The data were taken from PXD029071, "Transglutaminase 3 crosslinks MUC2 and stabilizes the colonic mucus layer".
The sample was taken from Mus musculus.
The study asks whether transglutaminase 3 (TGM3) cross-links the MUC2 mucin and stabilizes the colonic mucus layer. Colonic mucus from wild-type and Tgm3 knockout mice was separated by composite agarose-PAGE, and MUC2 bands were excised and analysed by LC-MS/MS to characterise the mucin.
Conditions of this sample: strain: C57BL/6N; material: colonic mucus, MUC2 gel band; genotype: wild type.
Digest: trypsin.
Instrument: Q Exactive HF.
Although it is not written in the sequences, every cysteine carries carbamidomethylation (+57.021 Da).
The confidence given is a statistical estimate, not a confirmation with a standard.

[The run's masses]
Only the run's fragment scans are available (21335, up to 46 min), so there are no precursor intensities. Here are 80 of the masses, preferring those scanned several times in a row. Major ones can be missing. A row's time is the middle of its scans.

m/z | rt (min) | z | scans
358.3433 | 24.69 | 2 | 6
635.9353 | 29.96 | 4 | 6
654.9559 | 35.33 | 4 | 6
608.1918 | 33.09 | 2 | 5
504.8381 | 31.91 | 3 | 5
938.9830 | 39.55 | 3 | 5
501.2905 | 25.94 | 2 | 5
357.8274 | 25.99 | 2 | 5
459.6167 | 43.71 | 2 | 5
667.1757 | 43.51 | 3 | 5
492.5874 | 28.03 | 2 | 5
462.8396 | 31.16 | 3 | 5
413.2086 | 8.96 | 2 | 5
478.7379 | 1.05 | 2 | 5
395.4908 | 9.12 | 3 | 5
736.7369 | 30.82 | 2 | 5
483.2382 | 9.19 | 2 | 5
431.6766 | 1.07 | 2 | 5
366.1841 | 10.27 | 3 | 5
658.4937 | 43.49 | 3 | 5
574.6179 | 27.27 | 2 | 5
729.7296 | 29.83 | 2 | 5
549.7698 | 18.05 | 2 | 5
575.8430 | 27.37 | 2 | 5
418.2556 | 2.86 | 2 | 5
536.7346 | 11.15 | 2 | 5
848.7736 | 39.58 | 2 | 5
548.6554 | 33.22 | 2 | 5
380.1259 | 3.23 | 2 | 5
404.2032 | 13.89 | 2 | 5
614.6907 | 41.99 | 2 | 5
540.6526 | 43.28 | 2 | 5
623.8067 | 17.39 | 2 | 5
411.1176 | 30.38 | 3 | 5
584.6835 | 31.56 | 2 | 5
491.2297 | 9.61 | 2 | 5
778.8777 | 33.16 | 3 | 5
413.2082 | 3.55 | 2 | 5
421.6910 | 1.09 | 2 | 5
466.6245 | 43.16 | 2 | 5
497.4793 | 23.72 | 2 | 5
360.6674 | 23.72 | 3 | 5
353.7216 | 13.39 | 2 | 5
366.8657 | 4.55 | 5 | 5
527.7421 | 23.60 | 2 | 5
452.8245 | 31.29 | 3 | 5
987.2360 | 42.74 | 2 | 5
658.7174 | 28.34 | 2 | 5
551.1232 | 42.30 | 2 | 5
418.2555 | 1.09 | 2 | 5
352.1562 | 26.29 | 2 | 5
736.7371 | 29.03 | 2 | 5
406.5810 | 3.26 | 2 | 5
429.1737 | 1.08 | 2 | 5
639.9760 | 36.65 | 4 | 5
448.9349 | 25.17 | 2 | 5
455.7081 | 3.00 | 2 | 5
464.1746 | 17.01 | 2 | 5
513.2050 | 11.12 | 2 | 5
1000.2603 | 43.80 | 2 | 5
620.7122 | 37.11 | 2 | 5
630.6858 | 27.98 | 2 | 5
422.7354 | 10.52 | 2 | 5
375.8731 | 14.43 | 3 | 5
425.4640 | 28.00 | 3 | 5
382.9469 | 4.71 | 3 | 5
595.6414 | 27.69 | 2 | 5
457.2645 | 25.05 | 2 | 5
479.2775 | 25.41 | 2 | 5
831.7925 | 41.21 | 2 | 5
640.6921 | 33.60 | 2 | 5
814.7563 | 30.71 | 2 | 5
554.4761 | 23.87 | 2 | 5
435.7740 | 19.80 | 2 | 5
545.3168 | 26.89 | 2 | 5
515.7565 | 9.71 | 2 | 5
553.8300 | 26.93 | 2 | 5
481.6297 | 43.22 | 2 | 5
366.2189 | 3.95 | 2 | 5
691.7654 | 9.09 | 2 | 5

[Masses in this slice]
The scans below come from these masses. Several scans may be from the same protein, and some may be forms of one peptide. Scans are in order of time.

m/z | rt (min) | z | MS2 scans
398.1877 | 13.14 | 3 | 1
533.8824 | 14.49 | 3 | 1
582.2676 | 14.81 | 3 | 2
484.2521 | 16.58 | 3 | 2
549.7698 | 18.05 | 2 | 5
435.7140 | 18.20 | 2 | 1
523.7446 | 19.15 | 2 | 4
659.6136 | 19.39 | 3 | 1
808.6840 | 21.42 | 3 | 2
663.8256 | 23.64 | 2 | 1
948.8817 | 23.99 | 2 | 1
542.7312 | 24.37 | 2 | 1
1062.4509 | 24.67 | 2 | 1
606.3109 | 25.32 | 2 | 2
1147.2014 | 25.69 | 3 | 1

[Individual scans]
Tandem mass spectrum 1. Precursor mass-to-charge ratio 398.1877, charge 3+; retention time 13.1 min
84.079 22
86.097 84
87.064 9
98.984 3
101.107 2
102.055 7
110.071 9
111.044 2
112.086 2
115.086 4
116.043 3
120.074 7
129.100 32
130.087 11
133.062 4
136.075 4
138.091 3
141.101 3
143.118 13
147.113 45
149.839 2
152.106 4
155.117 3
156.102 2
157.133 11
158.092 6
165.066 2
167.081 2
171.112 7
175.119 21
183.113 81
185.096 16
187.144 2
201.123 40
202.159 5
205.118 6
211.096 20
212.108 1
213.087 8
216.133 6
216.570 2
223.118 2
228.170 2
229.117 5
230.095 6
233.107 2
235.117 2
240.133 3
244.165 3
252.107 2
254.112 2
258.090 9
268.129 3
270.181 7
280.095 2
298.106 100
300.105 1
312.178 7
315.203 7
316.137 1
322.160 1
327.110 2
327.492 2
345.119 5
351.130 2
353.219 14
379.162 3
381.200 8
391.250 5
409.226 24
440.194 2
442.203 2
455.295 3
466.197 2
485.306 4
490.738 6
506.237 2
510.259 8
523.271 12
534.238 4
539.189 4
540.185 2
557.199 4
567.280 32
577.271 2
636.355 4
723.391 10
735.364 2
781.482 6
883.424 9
Explained peaks:
m/z 175.119: y1 +R
m/z 312.178: y2 +H
m/z 409.226: y3 +P
m/z 205.118: y3^2+
m/z 523.271: y4 +N
m/z 636.355: y5 +L
m/z 723.391: y6 +S
m/z 883.424: y7 +C
m/z 490.738: y8^2+ +P
m/z 327.492: y8^3+
m/z 213.087: b2 +PD
m/z 557.199: b5 +PCS
m/z 158.092: y1-NH3
m/z 539.189: b5-H2O
m/z 327.110: int. PCS-H2O
m/z 345.119: int. PCS
m/z 86.097: immonium L/I
m/z 110.071: immonium H
m/z 112.086: immonium R-NH3
First choice: PDPCSLNPHR (99%)
From: Mucin-2 (Muc2, Q80Z19)

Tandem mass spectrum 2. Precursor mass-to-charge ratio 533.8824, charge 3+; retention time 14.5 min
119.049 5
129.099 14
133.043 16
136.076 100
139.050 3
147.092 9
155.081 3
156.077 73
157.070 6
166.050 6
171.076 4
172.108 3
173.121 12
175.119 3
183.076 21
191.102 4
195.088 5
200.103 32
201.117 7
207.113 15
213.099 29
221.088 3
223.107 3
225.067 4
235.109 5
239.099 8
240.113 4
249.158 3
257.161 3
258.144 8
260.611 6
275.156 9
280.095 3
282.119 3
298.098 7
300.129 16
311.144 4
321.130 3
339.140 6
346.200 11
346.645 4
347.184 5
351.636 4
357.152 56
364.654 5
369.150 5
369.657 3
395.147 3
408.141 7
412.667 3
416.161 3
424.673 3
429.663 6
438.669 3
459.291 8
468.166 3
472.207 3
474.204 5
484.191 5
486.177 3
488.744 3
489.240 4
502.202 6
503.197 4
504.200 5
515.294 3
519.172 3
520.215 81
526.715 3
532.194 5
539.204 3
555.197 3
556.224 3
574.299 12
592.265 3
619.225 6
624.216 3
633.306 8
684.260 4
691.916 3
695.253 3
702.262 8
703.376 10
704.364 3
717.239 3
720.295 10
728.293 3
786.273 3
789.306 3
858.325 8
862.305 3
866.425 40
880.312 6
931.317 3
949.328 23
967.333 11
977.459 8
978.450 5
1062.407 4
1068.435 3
Explained peaks:
m/z 156.077: y1 +H
m/z 213.099: y2 +G
m/z 300.129: y3 +S
m/z 357.152: y4 +G
m/z 520.215: y5 +Y
m/z 260.611: y5^2+
m/z 633.306: y6 +I
m/z 1068.435: y10
m/z 235.109: b2 +YA
m/z 532.194: b4 +CH
m/z 619.225: b5 +S
m/z 880.312: b7 +TC
m/z 967.333: b8 +S
m/z 195.088: y2-H2O
m/z 282.119: y3-H2O
m/z 339.140: y4-H2O
m/z 502.202: y5-H2O
m/z 702.262: b6-H2O
m/z 351.636: b6-H2O^2+
m/z 862.305: b7-H2O
m/z 949.328: b8-H2O
m/z 1062.407: b9-H2O
m/z 207.113: a2
m/z 504.200: a4
m/z 298.098: int. CH
m/z 486.177: int. CHST
m/z 133.043: immonium C(cam)
m/z 136.076: immonium Y
First choice: YACHSTCSIYGSGH (99%)
From: Mucin-2 (Muc2, Q80Z19)

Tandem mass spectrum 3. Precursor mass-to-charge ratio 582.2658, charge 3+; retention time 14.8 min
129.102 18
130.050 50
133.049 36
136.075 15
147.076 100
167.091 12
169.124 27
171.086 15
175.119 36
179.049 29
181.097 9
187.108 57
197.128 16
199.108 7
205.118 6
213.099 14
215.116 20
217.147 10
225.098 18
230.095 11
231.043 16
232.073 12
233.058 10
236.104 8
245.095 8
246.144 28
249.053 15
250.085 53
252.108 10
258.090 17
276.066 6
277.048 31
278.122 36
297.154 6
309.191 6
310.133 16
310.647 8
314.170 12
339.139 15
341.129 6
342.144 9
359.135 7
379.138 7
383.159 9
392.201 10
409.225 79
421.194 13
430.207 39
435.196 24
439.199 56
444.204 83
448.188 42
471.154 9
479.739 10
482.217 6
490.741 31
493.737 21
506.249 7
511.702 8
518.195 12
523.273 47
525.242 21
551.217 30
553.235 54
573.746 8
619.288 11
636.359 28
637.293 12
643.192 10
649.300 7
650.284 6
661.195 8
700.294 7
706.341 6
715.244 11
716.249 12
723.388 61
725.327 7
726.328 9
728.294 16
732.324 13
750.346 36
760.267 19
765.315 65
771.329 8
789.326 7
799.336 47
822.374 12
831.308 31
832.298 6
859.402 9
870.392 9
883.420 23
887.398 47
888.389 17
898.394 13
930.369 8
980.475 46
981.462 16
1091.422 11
Compared with scan 1, the neutral mass is about 552.23 Da heavier. Shared peaks include that scan's y1, y3, y3^2+, y4, y5, y6, y7 and y8^2+. Moved by the same mass: that scan's b2 to 765.315 (b7 here).
Explained peaks:
m/z 175.119: y1 +R
m/z 409.225: y3 +PH
m/z 205.118: y3^2+
m/z 523.273: y4 +N
m/z 636.359: y5 +L
m/z 723.388: y6 +S
m/z 883.420: y7 +C
m/z 980.475: y8 +P
m/z 490.741: y8^2+
m/z 439.199: b4
m/z 553.235: b5 +N
m/z 650.284: b6 +P
m/z 765.315: b7 +D
m/z 383.159: b7^2+
m/z 511.702: b9^2+ +PC
m/z 392.201: y3-NH3
m/z 506.249: y4-NH3
m/z 1091.422: b10-H2O
m/z 187.108: a2
m/z 525.242: a5
m/z 339.139: int. SHN
First choice: DVSHNPDPCSLNPHR (99%)
From: Mucin-2 (Muc2, Q80Z19)

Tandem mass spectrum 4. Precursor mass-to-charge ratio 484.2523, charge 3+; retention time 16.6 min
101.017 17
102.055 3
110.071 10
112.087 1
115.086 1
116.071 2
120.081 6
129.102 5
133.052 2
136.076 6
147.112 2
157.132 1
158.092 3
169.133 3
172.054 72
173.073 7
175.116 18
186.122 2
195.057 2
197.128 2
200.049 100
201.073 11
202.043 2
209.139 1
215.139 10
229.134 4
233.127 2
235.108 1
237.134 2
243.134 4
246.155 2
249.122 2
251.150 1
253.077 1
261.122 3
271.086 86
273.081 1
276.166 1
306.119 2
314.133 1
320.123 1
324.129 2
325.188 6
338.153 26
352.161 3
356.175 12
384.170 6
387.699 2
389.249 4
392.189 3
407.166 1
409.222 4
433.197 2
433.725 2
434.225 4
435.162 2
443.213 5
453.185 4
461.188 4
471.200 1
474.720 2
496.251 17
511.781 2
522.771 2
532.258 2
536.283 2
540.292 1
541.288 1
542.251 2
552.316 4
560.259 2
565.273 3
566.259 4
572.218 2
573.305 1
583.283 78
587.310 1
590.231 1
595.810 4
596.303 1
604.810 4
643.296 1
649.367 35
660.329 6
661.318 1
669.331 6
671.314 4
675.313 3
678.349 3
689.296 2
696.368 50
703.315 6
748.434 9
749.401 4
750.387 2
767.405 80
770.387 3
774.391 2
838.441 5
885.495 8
Explained peaks:
m/z 175.116: y1 +R
m/z 276.166: y2 +T
m/z 389.249: y3 +I
m/z 552.316: y4 +Y
m/z 649.367: y5 +P
m/z 325.188: y5^2+
m/z 748.434: y6 +V
m/z 885.495: y7 +H
m/z 511.781: y8^2+ +H
m/z 540.292: y9^2+ +G
m/z 604.810: y10^2+ +E
m/z 669.331: y11^2+ +E
m/z 243.134: b2 +LE
m/z 566.259: b5 +EGH
m/z 703.315: b6 +H
m/z 352.161: b6^2+
m/z 158.092: y1-NH3
m/z 186.122: y3-H2O^2+
m/z 595.810: y10-H2O^2+
m/z 596.303: y10-NH3^2+
m/z 660.329: y11-H2O^2+
m/z 215.139: a2
m/z 102.055: immonium E
m/z 110.071: immonium H
m/z 112.087: immonium R-NH3
m/z 136.076: immonium Y
First choice: LEEGHHVPYITR (99%)
From: Mucin-2 (Muc2, Q80Z19)

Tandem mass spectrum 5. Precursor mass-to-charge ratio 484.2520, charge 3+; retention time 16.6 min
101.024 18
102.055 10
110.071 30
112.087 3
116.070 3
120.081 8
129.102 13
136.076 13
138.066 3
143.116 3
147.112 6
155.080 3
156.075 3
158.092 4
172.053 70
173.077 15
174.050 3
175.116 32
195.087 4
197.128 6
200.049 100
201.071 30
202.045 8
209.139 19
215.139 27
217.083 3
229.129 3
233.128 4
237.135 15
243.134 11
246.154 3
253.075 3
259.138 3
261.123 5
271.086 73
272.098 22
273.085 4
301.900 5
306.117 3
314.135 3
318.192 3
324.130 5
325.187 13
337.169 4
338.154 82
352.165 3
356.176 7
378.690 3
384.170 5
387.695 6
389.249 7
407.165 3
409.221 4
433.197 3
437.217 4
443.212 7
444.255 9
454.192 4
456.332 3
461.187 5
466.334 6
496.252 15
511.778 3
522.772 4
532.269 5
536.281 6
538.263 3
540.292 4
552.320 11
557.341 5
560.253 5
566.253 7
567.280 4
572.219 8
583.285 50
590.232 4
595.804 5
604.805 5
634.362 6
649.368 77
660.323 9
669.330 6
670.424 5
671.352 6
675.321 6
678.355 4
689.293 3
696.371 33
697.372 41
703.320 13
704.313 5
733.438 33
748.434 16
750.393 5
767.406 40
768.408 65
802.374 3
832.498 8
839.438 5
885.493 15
The same precursor as scan 4 and at about the same time. Recurring here: scan 4's y5, y5^2+, y6, y7, y8^2+, y9^2+, y10^2+ and y11^2+.
Explained peaks:
m/z 175.116: y1 +R
m/z 389.249: y3 +IT
m/z 552.320: y4 +Y
m/z 649.368: y5 +P
m/z 325.187: y5^2+
m/z 748.434: y6 +V
m/z 885.493: y7 +H
m/z 511.778: y8^2+ +H
m/z 540.292: y9^2+ +G
m/z 604.805: y10^2+ +E
m/z 669.330: y11^2+ +E
m/z 243.134: b2 +LE
m/z 566.253: b5 +EGH
m/z 703.320: b6 +H
m/z 352.165: b6^2+
m/z 802.374: b7 +V
m/z 158.092: y1-NH3
m/z 259.138: y2-NH3
m/z 595.804: y10-H2O^2+
m/z 660.323: y11-H2O^2+
m/z 215.139: a2
m/z 538.263: a5
m/z 675.321: a6
m/z 306.117: int. EGH-H2O
m/z 324.130: int. EGH
m/z 461.187: int. EGHH
m/z 102.055: immonium E
m/z 110.071: immonium H
m/z 112.087: immonium R-NH3
m/z 136.076: immonium Y
First choice: LEEGHHVPYITR (99%)
From: Mucin-2 (Muc2, Q80Z19)

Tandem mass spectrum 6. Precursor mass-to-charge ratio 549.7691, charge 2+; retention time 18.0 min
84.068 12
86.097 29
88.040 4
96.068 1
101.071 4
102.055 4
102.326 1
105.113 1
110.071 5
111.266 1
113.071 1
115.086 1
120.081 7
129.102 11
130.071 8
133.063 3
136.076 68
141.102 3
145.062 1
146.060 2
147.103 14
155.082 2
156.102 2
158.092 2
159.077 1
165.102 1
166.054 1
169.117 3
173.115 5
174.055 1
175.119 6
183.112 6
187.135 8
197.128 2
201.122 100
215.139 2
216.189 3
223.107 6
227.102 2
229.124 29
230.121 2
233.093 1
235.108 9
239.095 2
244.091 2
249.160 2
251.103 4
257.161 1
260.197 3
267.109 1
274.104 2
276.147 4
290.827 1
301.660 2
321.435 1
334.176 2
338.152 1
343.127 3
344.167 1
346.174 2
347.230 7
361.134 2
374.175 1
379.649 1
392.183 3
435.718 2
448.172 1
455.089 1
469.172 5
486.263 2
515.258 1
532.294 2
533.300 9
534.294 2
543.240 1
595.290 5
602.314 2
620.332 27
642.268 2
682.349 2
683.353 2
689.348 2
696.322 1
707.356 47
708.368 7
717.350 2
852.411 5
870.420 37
Explained peaks:
m/z 260.197: y2 +IK
m/z 347.230: y3 +S
m/z 533.300: y5 +GE
m/z 620.332: y6 +S
m/z 707.356: y7 +S
m/z 870.420: y8 +Y
m/z 435.718: y8^2+
m/z 392.183: b3 +DLY
m/z 129.102: y1-H2O
m/z 602.314: y6-H2O
m/z 301.660: y6-H2O^2+
m/z 689.348: y7-H2O
m/z 852.411: y8-H2O
m/z 374.175: b3-H2O
m/z 88.040: a1
m/z 201.122: a2
m/z 145.062: int. SG
m/z 223.107: int. YS-CO
m/z 233.093: int. YS-H2O
m/z 251.103: int. YS
m/z 274.104: int. SGE
m/z 361.134: int. SSGE
m/z 86.097: immonium L/I
m/z 102.055: immonium E
m/z 136.076: immonium Y
First choice: DLYSSGESIK (99%)
From: Mucin-2 (Muc2, Q80Z19)

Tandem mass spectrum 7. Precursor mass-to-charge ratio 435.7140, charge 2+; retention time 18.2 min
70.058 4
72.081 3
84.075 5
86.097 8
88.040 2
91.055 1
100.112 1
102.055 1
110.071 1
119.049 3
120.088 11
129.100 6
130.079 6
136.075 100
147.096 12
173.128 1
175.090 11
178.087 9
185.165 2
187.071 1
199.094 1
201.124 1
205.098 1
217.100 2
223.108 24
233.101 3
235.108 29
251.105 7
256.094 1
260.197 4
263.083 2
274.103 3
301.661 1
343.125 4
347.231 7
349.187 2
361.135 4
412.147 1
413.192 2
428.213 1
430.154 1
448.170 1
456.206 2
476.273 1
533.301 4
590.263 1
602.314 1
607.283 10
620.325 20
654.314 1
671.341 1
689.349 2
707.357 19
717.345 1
Relative to scan 6, this peptide measures about 228.11 Da lighter. The peaks in common include scan 6's y2, y3, y5, y6 and y7.
Explained peaks:
m/z 260.197: y2 +IK
m/z 347.231: y3 +S
m/z 476.273: y4 +E
m/z 533.301: y5 +G
m/z 620.325: y6 +S
m/z 707.357: y7 +S
m/z 251.105: b2 +YS
m/z 602.314: y6-H2O
m/z 301.661: y6-H2O^2+
m/z 689.349: y7-H2O
m/z 223.108: a2
m/z 173.128: int. SI-CO
m/z 187.071: int. GE
m/z 201.124: int. SI
m/z 256.094: int. SGE-H2O
m/z 274.103: int. SGE
m/z 361.135: int. SSGE
m/z 86.097: immonium L/I
m/z 102.055: immonium E
m/z 136.075: immonium Y
First choice: YSSGESIK (99%)
From: Mucin-2 (Muc2, Q80Z19)

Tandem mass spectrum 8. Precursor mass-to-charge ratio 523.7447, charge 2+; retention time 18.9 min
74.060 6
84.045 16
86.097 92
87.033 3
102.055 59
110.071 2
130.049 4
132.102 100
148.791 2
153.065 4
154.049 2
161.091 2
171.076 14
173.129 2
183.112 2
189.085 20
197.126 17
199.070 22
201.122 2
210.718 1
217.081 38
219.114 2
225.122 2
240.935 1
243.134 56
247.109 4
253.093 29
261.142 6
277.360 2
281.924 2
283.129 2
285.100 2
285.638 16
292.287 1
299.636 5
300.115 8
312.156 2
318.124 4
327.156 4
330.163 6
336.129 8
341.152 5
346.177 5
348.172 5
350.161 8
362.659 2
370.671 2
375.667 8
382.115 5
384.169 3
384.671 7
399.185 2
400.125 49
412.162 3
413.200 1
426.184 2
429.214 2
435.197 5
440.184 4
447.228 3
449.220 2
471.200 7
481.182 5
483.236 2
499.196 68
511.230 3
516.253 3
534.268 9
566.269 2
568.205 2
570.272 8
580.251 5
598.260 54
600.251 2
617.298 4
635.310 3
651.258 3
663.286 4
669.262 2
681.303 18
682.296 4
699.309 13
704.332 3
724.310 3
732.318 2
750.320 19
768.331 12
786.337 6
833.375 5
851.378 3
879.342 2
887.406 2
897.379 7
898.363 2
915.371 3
Explained peaks:
m/z 132.102: y1 +L
m/z 261.142: y2 +E
m/z 348.172: y3 +S
m/z 449.220: y4 +T
m/z 253.093: b2 +DH
m/z 400.125: b3 +M(ox)
m/z 499.196: b4 +V
m/z 598.260: b5 +V
m/z 299.636: b5^2+
m/z 699.309: b6 +T
m/z 350.161: b6^2+
m/z 786.337: b7 +S
m/z 915.371: b8 +E
m/z 243.134: y2-H2O
m/z 330.163: y3-H2O
m/z 336.129: b3-CH4SO
m/z 382.115: b3-H2O
m/z 435.197: b4-CH4SO
m/z 481.182: b4-H2O
m/z 580.251: b5-H2O
m/z 635.310: b6-CH4SO
m/z 681.303: b6-H2O
m/z 341.152: b6-H2O^2+
m/z 768.331: b7-H2O
m/z 384.671: b7-H2O^2+
m/z 851.378: b8-CH4SO
m/z 897.379: b8-H2O
m/z 471.200: a4
m/z 161.091: int. TS-CO
m/z 171.076: int. TS-H2O
m/z 183.112: int. VT-H2O
m/z 189.085: int. TS
m/z 199.070: int. SE-H2O
m/z 201.122: int. VT
m/z 217.081: int. SE
m/z 219.114: int. M(ox)V-CO
m/z 247.109: int. M(ox)V
m/z 285.100: int. HM(ox)
m/z 300.115: int. TSE-H2O
m/z 318.124: int. TSE
m/z 346.177: int. M(ox)VV
m/z 384.169: int. HM(ox)V
m/z 483.236: int. HM(ox)VV
m/z 74.060: immonium T
m/z 84.045: immonium E-H2O
m/z 86.097: immonium L/I
m/z 102.055: immonium E
m/z 110.071: immonium H
First choice: DHM(ox)VVTSEL (99%)
From: Mucin-2 (Muc2, Q80Z19)

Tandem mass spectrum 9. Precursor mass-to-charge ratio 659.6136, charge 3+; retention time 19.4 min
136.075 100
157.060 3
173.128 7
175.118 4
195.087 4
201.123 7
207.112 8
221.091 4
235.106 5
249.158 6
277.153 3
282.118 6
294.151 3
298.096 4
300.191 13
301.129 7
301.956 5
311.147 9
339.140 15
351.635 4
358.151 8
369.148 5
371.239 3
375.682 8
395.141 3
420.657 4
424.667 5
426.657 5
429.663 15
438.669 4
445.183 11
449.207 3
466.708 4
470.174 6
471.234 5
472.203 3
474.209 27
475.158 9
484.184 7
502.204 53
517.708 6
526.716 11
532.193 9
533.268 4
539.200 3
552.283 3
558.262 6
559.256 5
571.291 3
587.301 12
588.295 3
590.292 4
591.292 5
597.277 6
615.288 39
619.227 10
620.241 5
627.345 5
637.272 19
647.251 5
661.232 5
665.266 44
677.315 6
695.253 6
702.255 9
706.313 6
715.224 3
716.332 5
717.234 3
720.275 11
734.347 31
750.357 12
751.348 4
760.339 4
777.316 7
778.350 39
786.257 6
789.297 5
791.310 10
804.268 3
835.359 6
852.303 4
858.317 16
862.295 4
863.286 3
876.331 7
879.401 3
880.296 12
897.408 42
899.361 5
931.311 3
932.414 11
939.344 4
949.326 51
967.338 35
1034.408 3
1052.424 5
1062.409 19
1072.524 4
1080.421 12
Against scan 2, this peptide measures about 377.19 Da heavier. Shared peaks include scan 2's b2, b4, b5 and b8. Moved by the same mass, divided by the ion's charge: that scan's y1 to 533.268 (y4 here), y2 to 590.292 (y5 here), y4 to 734.347 (y7 here), y5 to 897.408 (y8 here), y5^2+ to 449.207 (y8^2+ here).
Explained peaks:
m/z 533.268: y4
m/z 590.292: y5 +G
m/z 734.347: y7 +GS
m/z 897.408: y8 +Y
m/z 449.207: y8^2+
m/z 235.106: b2 +YA
m/z 395.141: b3 +C
m/z 532.193: b4 +H
m/z 619.227: b5 +S
m/z 720.275: b6 +T
m/z 967.338: b8 +CS
m/z 1080.421: b9 +I
m/z 791.310: b14^2+
m/z 716.332: y7-H2O
m/z 879.401: y8-H2O
m/z 351.635: b6-H2O^2+
m/z 862.295: b7-H2O
m/z 949.326: b8-H2O
m/z 1062.409: b9-H2O
m/z 207.112: a2
m/z 939.344: a8
m/z 1052.424: a9
m/z 282.118: int. SGH
m/z 339.140: int. GSGH
m/z 358.151: int. GHY
m/z 445.183: int. SGHY
m/z 471.234: int. GHYI
m/z 136.075: immonium Y
First choice: YACHSTCSIYGSGHYIT (99%)
From: Mucin-2 (Muc2, Q80Z19)

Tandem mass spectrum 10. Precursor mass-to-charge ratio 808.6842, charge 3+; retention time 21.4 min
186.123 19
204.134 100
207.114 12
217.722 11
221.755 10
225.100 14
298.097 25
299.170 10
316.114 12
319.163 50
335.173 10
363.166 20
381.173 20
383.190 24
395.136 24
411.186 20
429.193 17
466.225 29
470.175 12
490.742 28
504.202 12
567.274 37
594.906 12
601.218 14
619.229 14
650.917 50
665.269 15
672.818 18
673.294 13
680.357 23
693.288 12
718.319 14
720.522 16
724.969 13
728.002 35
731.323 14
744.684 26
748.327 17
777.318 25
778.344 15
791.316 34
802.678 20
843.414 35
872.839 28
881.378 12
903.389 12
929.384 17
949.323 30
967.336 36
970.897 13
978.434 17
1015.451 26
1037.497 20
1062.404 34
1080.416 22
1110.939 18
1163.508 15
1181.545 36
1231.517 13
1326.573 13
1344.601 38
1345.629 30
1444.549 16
Against scan 9, the neutral mass is about 447.21 Da heavier. The peaks in common include scan 9's b3, b5, b8, b9 and b14^2+. Moved by the same mass, divided by the ion's charge: that scan's y5 to 1037.497 (y9 here), y7 to 1181.545 (y11 here), y8 to 1344.601 (y12 here), y8^2+ to 672.818 (y12^2+ here).
Explained peaks:
m/z 204.134: y2 +GK
m/z 319.163: y3 +D
m/z 466.225: y4 +F
m/z 567.274: y5 +T
m/z 680.357: y6 +I
m/z 843.414: y7 +Y
m/z 490.742: y8^2+ +H
m/z 1037.497: y9 +G
m/z 1181.545: y11 +GS
m/z 1344.601: y12 +Y
m/z 672.818: y12^2+
m/z 903.389: y16^2+
m/z 1015.451: y18^2+ +HS
m/z 395.136: b3 +YAC
m/z 619.229: b5 +HS
m/z 967.336: b8 +TCS
m/z 1080.416: b9 +I
m/z 1444.549: b13
m/z 791.316: b14^2+ +H
m/z 872.839: b15^2+ +Y
m/z 929.384: b16^2+ +I
m/z 1110.939: b19^2+ +TFD
m/z 186.123: y2-H2O
m/z 225.100: y4-NH3^2+
m/z 601.218: b5-H2O
m/z 949.323: b8-H2O
m/z 1062.404: b9-H2O
m/z 970.897: b17-H2O^2+
m/z 207.114: a2
m/z 802.678: precursor-H2O^3+
m/z 298.097: int. CH
First choice: YACHSTCSIYGSGHYITFDGK (99%)
From: Mucin-2 (Muc2, Q80Z19)

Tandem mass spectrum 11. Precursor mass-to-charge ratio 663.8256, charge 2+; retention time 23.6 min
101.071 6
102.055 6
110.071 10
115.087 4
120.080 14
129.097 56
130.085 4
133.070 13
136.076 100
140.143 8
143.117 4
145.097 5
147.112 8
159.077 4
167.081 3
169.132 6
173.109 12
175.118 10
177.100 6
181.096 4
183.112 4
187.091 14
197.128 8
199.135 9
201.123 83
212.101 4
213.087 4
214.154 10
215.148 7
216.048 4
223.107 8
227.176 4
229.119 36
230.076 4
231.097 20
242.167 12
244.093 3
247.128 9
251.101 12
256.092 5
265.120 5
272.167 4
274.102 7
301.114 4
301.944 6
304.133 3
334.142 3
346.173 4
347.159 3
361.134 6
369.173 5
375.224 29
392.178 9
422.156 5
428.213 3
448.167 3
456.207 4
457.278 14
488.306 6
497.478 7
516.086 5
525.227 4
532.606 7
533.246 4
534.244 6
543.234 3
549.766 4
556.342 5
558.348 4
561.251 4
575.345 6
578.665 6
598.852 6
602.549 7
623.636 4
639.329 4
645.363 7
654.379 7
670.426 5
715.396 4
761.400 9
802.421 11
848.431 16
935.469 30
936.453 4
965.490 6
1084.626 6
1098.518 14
Against scan 6, the neutral mass is about 228.11 Da heavier. Recurring here: scan 6's b3. Moved by the same mass: scan 6's y2 to 488.306 (y4 here), y3 to 575.345 (y5 here), y5 to 761.400 (y7 here), y6 to 848.431 (y8 here), y7 to 935.469 (y9 here).
Explained peaks:
m/z 247.128: y2 +LD
m/z 375.224: y3 +K
m/z 488.306: y4 +I
m/z 575.345: y5 +S
m/z 761.400: y7 +GE
m/z 848.431: y8 +S
m/z 935.469: y9 +S
m/z 1098.518: y10 +Y
m/z 549.766: y10^2+
m/z 229.119: b2 +DL
m/z 392.178: b3 +Y
m/z 201.123: a2
m/z 223.107: int. YS-CO
m/z 251.101: int. YS
m/z 256.092: int. SGE-H2O
m/z 274.102: int. SGE
m/z 361.134: int. SSGE
m/z 102.055: immonium E
m/z 136.076: immonium Y
First choice: DLYSSGESIKLD (99%)
From: Mucin-2 (Muc2, Q80Z19)

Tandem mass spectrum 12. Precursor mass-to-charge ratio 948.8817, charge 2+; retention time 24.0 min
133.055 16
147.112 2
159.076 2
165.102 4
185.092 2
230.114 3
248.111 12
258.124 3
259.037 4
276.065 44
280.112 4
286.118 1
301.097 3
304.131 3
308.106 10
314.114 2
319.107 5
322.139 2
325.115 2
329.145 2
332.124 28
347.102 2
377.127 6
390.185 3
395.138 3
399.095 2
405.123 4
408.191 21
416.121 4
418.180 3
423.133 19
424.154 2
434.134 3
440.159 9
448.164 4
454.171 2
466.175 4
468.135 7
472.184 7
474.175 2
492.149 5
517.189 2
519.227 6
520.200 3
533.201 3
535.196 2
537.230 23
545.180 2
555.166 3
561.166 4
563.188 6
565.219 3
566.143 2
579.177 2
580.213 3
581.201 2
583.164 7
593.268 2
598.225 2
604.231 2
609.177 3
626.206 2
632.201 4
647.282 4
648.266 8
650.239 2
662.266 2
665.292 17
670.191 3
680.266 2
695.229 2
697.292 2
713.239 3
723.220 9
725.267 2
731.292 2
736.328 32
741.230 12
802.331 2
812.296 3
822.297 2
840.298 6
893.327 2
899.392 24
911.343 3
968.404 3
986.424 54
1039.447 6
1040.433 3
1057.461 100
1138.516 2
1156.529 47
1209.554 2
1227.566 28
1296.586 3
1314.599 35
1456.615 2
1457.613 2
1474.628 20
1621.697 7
Explained peaks:
m/z 147.112: y1 +K
m/z 408.191: y3 +CT
m/z 537.230: y4 +E
m/z 665.292: y5 +Q
m/z 736.328: y6 +A
m/z 899.392: y7 +Y
m/z 986.424: y8 +S
m/z 1057.461: y9 +A
m/z 1156.529: y10 +V
m/z 1227.566: y11 +A
m/z 1314.599: y12 +S
m/z 1474.628: y13 +C
m/z 1621.697: y14 +F
m/z 276.065: b2 +DC
m/z 423.133: b3 +F
m/z 583.164: b4 +C
m/z 670.191: b5 +S
m/z 741.230: b6 +A
m/z 840.298: b7 +V
m/z 911.343: b8 +A
m/z 519.227: y4-H2O
m/z 647.282: y5-H2O
m/z 648.266: y5-NH3
m/z 968.404: y8-H2O
m/z 1039.447: y9-H2O
m/z 1040.433: y9-NH3
m/z 1138.516: y10-H2O
m/z 1209.554: y11-H2O
m/z 1296.586: y12-H2O
m/z 1456.615: y13-H2O
m/z 1457.613: y13-NH3
m/z 405.123: b3-H2O
m/z 723.220: b6-H2O
m/z 822.297: b7-H2O
m/z 893.327: b8-H2O
m/z 395.138: a3
m/z 555.166: a4
m/z 713.239: a6
m/z 159.076: int. SA
m/z 280.112: int. CF-CO
m/z 301.097: int. CSA-H2O
m/z 304.131: int. ASY-H2O
m/z 308.106: int. CF
m/z 319.107: int. CSA
m/z 322.139: int. ASY
m/z 329.145: int. AQE
m/z 466.175: int. FCSA
m/z 468.135: int. CFC
First choice: DCFCSAVASYAQECTK (99%)
From: Mucin-2 (Muc2, Q80Z19)

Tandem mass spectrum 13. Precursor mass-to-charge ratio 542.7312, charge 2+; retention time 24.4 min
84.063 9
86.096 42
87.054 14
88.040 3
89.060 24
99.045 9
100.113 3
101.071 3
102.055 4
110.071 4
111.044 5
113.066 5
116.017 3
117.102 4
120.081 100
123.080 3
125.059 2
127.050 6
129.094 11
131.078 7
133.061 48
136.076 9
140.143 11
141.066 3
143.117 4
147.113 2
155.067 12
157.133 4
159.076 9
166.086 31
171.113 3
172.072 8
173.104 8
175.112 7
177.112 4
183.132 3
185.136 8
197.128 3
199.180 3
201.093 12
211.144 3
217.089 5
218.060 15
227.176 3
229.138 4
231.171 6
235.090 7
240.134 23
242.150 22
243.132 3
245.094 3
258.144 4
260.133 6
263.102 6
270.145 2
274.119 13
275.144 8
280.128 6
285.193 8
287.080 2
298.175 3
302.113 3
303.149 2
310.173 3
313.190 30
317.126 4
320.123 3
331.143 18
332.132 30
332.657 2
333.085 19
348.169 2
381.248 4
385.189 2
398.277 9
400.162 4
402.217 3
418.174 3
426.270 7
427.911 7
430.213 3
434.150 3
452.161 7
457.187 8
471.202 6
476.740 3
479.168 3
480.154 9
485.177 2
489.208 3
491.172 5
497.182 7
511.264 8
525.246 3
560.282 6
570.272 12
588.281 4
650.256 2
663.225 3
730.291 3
Explained peaks:
m/z 166.086: y1 +F
m/z 280.128: y2 +N
m/z 497.182: y4 +CG
m/z 159.076: b2 +GT
m/z 258.144: b3 +V
m/z 418.174: b4 +C
m/z 588.281: b6 +GL
m/z 263.102: y2-NH3
m/z 320.123: y3-NH3
m/z 479.168: y4-H2O
m/z 480.154: y4-NH3
m/z 650.256: y6-NH3
m/z 141.066: b2-H2O
m/z 240.134: b3-H2O
m/z 400.162: b4-H2O
m/z 457.187: b5-H2O
m/z 570.272: b6-H2O
m/z 730.291: b7-H2O
m/z 560.282: a6
m/z 317.126: int. VCG
m/z 331.143: int. CGL
m/z 430.213: int. VCGL
m/z 491.172: int. CGLC
m/z 86.096: immonium L/I
m/z 87.054: immonium N
m/z 120.081: immonium F
First choice: GTVCGLCGNF (99%)
From: Mucin-2 (Muc2, Q80Z19)

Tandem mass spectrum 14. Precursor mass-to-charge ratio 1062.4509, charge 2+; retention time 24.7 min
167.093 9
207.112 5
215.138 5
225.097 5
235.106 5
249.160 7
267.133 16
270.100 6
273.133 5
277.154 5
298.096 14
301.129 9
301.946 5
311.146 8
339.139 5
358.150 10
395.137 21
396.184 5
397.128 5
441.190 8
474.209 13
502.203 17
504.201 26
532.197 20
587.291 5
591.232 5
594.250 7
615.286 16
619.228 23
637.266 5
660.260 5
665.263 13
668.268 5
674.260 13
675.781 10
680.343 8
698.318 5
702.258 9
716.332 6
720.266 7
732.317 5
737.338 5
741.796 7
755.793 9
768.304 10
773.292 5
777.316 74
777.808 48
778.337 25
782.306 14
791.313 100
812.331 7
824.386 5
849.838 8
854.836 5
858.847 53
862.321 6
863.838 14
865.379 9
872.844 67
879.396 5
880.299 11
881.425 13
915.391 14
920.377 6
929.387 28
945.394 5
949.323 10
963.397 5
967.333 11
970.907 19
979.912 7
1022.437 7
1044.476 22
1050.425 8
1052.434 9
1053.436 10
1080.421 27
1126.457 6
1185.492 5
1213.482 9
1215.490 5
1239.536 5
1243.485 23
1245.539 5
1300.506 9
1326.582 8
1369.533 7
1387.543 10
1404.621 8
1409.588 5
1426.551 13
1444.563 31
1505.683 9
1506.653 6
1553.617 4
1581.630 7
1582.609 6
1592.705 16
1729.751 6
Compared with scan 9, this peptide measures about 147.07 Da heavier. Recurring here: that scan's b2, b3, b4, b5, b6, b8, b9 and b14^2+. Moved by the same mass: that scan's y4 to 680.343 (y5 here), y7 to 881.425 (y8 here), y8 to 1044.476 (y9 here).
Explained peaks:
m/z 267.133: y2 +TF
m/z 680.343: y5 +HYI
m/z 824.386: y7 +SG
m/z 881.425: y8 +G
m/z 1044.476: y9 +Y
m/z 1404.621: y12 +CSI
m/z 1505.683: y13 +T
m/z 1592.705: y14 +S
m/z 1729.751: y15 +H
m/z 865.379: y15^2+
m/z 945.394: y16^2+ +C
m/z 235.106: b2 +YA
m/z 395.137: b3 +C
m/z 532.197: b4 +H
m/z 619.228: b5 +S
m/z 720.266: b6 +T
m/z 880.299: b7 +C
m/z 967.333: b8 +S
m/z 1080.421: b9 +I
m/z 1243.485: b10 +Y
m/z 1300.506: b11 +G
m/z 1387.543: b12 +S
m/z 1444.563: b13 +G
m/z 1581.630: b14 +H
m/z 791.313: b14^2+
m/z 872.844: b15^2+ +Y
m/z 929.387: b16^2+ +I
m/z 979.912: b17^2+ +T
m/z 702.258: b6-H2O
m/z 949.323: b8-H2O
m/z 1369.533: b12-H2O
m/z 1426.551: b13-H2O
m/z 782.306: b14-H2O^2+
m/z 863.838: b15-H2O^2+
m/z 920.377: b16-H2O^2+
m/z 970.907: b17-H2O^2+
m/z 207.112: a2
m/z 504.201: a4
m/z 591.232: a5
m/z 1215.490: a10
m/z 1553.617: a14
m/z 1053.436: precursor-H2O^2+
m/z 215.138: int. IT
m/z 225.097: int. HS
m/z 249.160: int. IY-CO
m/z 270.100: int. CH-CO
m/z 273.133: int. HY-CO
m/z 277.154: int. IY
m/z 298.096: int. CH
m/z 301.129: int. HY
m/z 339.139: int. GSGH
m/z 358.150: int. GHY
First choice: YACHSTCSIYGSGHYITF (99%)
From: Mucin-2 (Muc2, Q80Z19)

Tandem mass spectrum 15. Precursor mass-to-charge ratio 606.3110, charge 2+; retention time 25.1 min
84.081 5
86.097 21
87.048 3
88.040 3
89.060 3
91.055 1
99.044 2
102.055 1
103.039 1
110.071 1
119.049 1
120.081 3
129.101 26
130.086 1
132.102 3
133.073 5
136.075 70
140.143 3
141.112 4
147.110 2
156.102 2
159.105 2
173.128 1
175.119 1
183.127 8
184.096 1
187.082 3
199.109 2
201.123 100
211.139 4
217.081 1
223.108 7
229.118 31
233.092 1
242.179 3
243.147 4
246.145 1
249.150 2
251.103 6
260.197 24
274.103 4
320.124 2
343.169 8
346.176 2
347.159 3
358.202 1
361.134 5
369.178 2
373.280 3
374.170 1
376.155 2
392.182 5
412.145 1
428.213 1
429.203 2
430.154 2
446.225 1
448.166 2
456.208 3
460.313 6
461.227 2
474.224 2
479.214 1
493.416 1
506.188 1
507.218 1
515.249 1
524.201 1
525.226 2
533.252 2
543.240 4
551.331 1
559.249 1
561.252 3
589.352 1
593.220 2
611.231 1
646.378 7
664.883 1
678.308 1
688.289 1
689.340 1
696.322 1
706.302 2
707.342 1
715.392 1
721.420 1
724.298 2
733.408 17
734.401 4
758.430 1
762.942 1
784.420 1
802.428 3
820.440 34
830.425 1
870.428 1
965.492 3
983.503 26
Compared with scan 6, the neutral mass is about 113.08 Da heavier. The peaks in common include scan 6's b3. Moved by the same mass: scan 6's y2 to 373.280 (y3 here), y3 to 460.313 (y4 here), y5 to 646.378 (y6 here), y6 to 733.408 (y7 here), y7 to 820.440 (y8 here).
Explained peaks:
m/z 132.102: y1 +L
m/z 260.197: y2 +K
m/z 373.280: y3 +I
m/z 460.313: y4 +S
m/z 589.352: y5 +E
m/z 646.378: y6 +G
m/z 733.408: y7 +S
m/z 820.440: y8 +S
m/z 983.503: y9 +Y
m/z 229.118: b2 +DL
m/z 392.182: b3 +Y
m/z 479.214: b4 +S
m/z 715.392: y7-H2O
m/z 358.202: y7-H2O^2+
m/z 802.428: y8-H2O
m/z 965.492: y9-H2O
m/z 374.170: b3-H2O
m/z 88.040: a1
m/z 201.123: a2
m/z 217.081: int. ES
m/z 223.108: int. YS-CO
m/z 233.092: int. YS-H2O
m/z 251.103: int. YS
m/z 274.103: int. SGE
m/z 361.134: int. SSGE
m/z 84.081: immonium K-NH3
m/z 86.097: immonium L/I
m/z 102.055: immonium E
m/z 136.075: immonium Y
First choice: DLYSSGESIKL (99%)
From: Mucin-2 (Muc2, Q80Z19)

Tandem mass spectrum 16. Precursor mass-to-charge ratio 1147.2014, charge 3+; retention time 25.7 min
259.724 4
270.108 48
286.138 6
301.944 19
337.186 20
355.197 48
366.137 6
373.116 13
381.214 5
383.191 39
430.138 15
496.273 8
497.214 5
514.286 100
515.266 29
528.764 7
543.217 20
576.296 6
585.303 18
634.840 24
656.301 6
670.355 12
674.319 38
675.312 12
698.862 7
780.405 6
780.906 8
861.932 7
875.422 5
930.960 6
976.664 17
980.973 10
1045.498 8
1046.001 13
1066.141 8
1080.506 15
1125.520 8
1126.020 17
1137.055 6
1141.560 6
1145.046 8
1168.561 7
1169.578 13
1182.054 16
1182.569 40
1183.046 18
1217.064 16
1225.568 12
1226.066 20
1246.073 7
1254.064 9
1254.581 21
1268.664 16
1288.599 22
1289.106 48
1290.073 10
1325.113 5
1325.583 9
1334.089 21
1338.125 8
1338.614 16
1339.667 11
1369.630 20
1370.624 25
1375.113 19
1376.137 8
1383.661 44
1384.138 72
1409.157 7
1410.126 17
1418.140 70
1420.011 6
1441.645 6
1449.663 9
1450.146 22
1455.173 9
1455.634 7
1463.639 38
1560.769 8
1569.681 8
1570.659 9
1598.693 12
Explained peaks:
m/z 514.286: y5
m/z 674.319: y6 +C
m/z 528.764: b9^2+
m/z 1169.578: b10 +L
m/z 585.303: b10^2+
m/z 1268.664: b11 +V
m/z 634.840: b11^2+
m/z 670.355: b12^2+ +A
m/z 698.862: b13^2+ +G
m/z 780.405: b14^2+ +Y
m/z 861.932: b15^2+ +Y
m/z 980.973: b17^2+ +HT
m/z 1045.498: b18^2+ +E
m/z 1125.520: b19^2+ +C
m/z 1182.054: b20^2+ +I
m/z 1225.568: b21^2+ +S
m/z 1254.064: b22^2+ +G
m/z 1334.089: b23^2+ +C
m/z 1383.661: b24^2+ +V
m/z 1463.639: b25^2+ +C
m/z 1569.681: b27^2+ +PD
m/z 496.273: y5-H2O
m/z 656.301: y6-H2O
m/z 1598.693: y28-H2O^2+
m/z 576.296: b10-H2O^2+
m/z 1217.064: b21-NH3^2+
m/z 1325.113: b23-H2O^2+
m/z 1325.583: b23-NH3^2+
m/z 1375.113: b24-NH3^2+
m/z 1455.173: b25-NH3^2+
m/z 270.108: int. PDG
m/z 286.138: int. PTS
m/z 373.116: int. CPD
m/z 383.191: int. PDGL
m/z 430.138: int. CPDG
m/z 780.906: b14^2+ isotope
m/z 1046.001: b18^2+ isotope
m/z 1126.020: b19^2+ isotope
m/z 1226.066: b21^2+ isotope
First choice: KPRPTSCQTLVAGYYHTECISGCVCPDGLL (99%)
From: Mucin-2 (Muc2, Q80Z19)

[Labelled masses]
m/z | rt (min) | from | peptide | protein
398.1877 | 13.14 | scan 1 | PDPCSLNPHR | Muc2
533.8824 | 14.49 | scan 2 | YACHSTCSIYGSGH | Muc2
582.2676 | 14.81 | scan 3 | DVSHNPDPCSLNPHR | Muc2
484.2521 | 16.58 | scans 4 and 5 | LEEGHHVPYITR | Muc2
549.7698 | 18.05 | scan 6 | DLYSSGESIK | Muc2
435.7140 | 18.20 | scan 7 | YSSGESIK | Muc2
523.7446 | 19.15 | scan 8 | DHM(ox)VVTSEL | Muc2
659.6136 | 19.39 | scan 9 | YACHSTCSIYGSGHYIT | Muc2
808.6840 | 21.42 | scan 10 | YACHSTCSIYGSGHYITFDGK | Muc2
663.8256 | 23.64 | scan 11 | DLYSSGESIKLD | Muc2
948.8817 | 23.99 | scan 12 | DCFCSAVASYAQECTK | Muc2
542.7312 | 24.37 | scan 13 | GTVCGLCGNF | Muc2
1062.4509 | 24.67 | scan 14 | YACHSTCSIYGSGHYITF | Muc2
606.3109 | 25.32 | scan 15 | DLYSSGESIKL | Muc2
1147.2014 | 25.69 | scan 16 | KPRPTSCQTLVAGYYHTECISGCVCPDGLL | Muc2

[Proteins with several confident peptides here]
- Scans 1, 2, 3, 4, 5, 6, 7, 8, 9, 10, 11, 12, 13, 14, 15 and 16: 15 peptides of Mucin-2 (Muc2, Q80Z19). These scans cover residues 776-805, 825-836, 853-873, 939-950, 984-993, 1005-1013, 1027-1041 and 1087-1102 of its 4576 residues.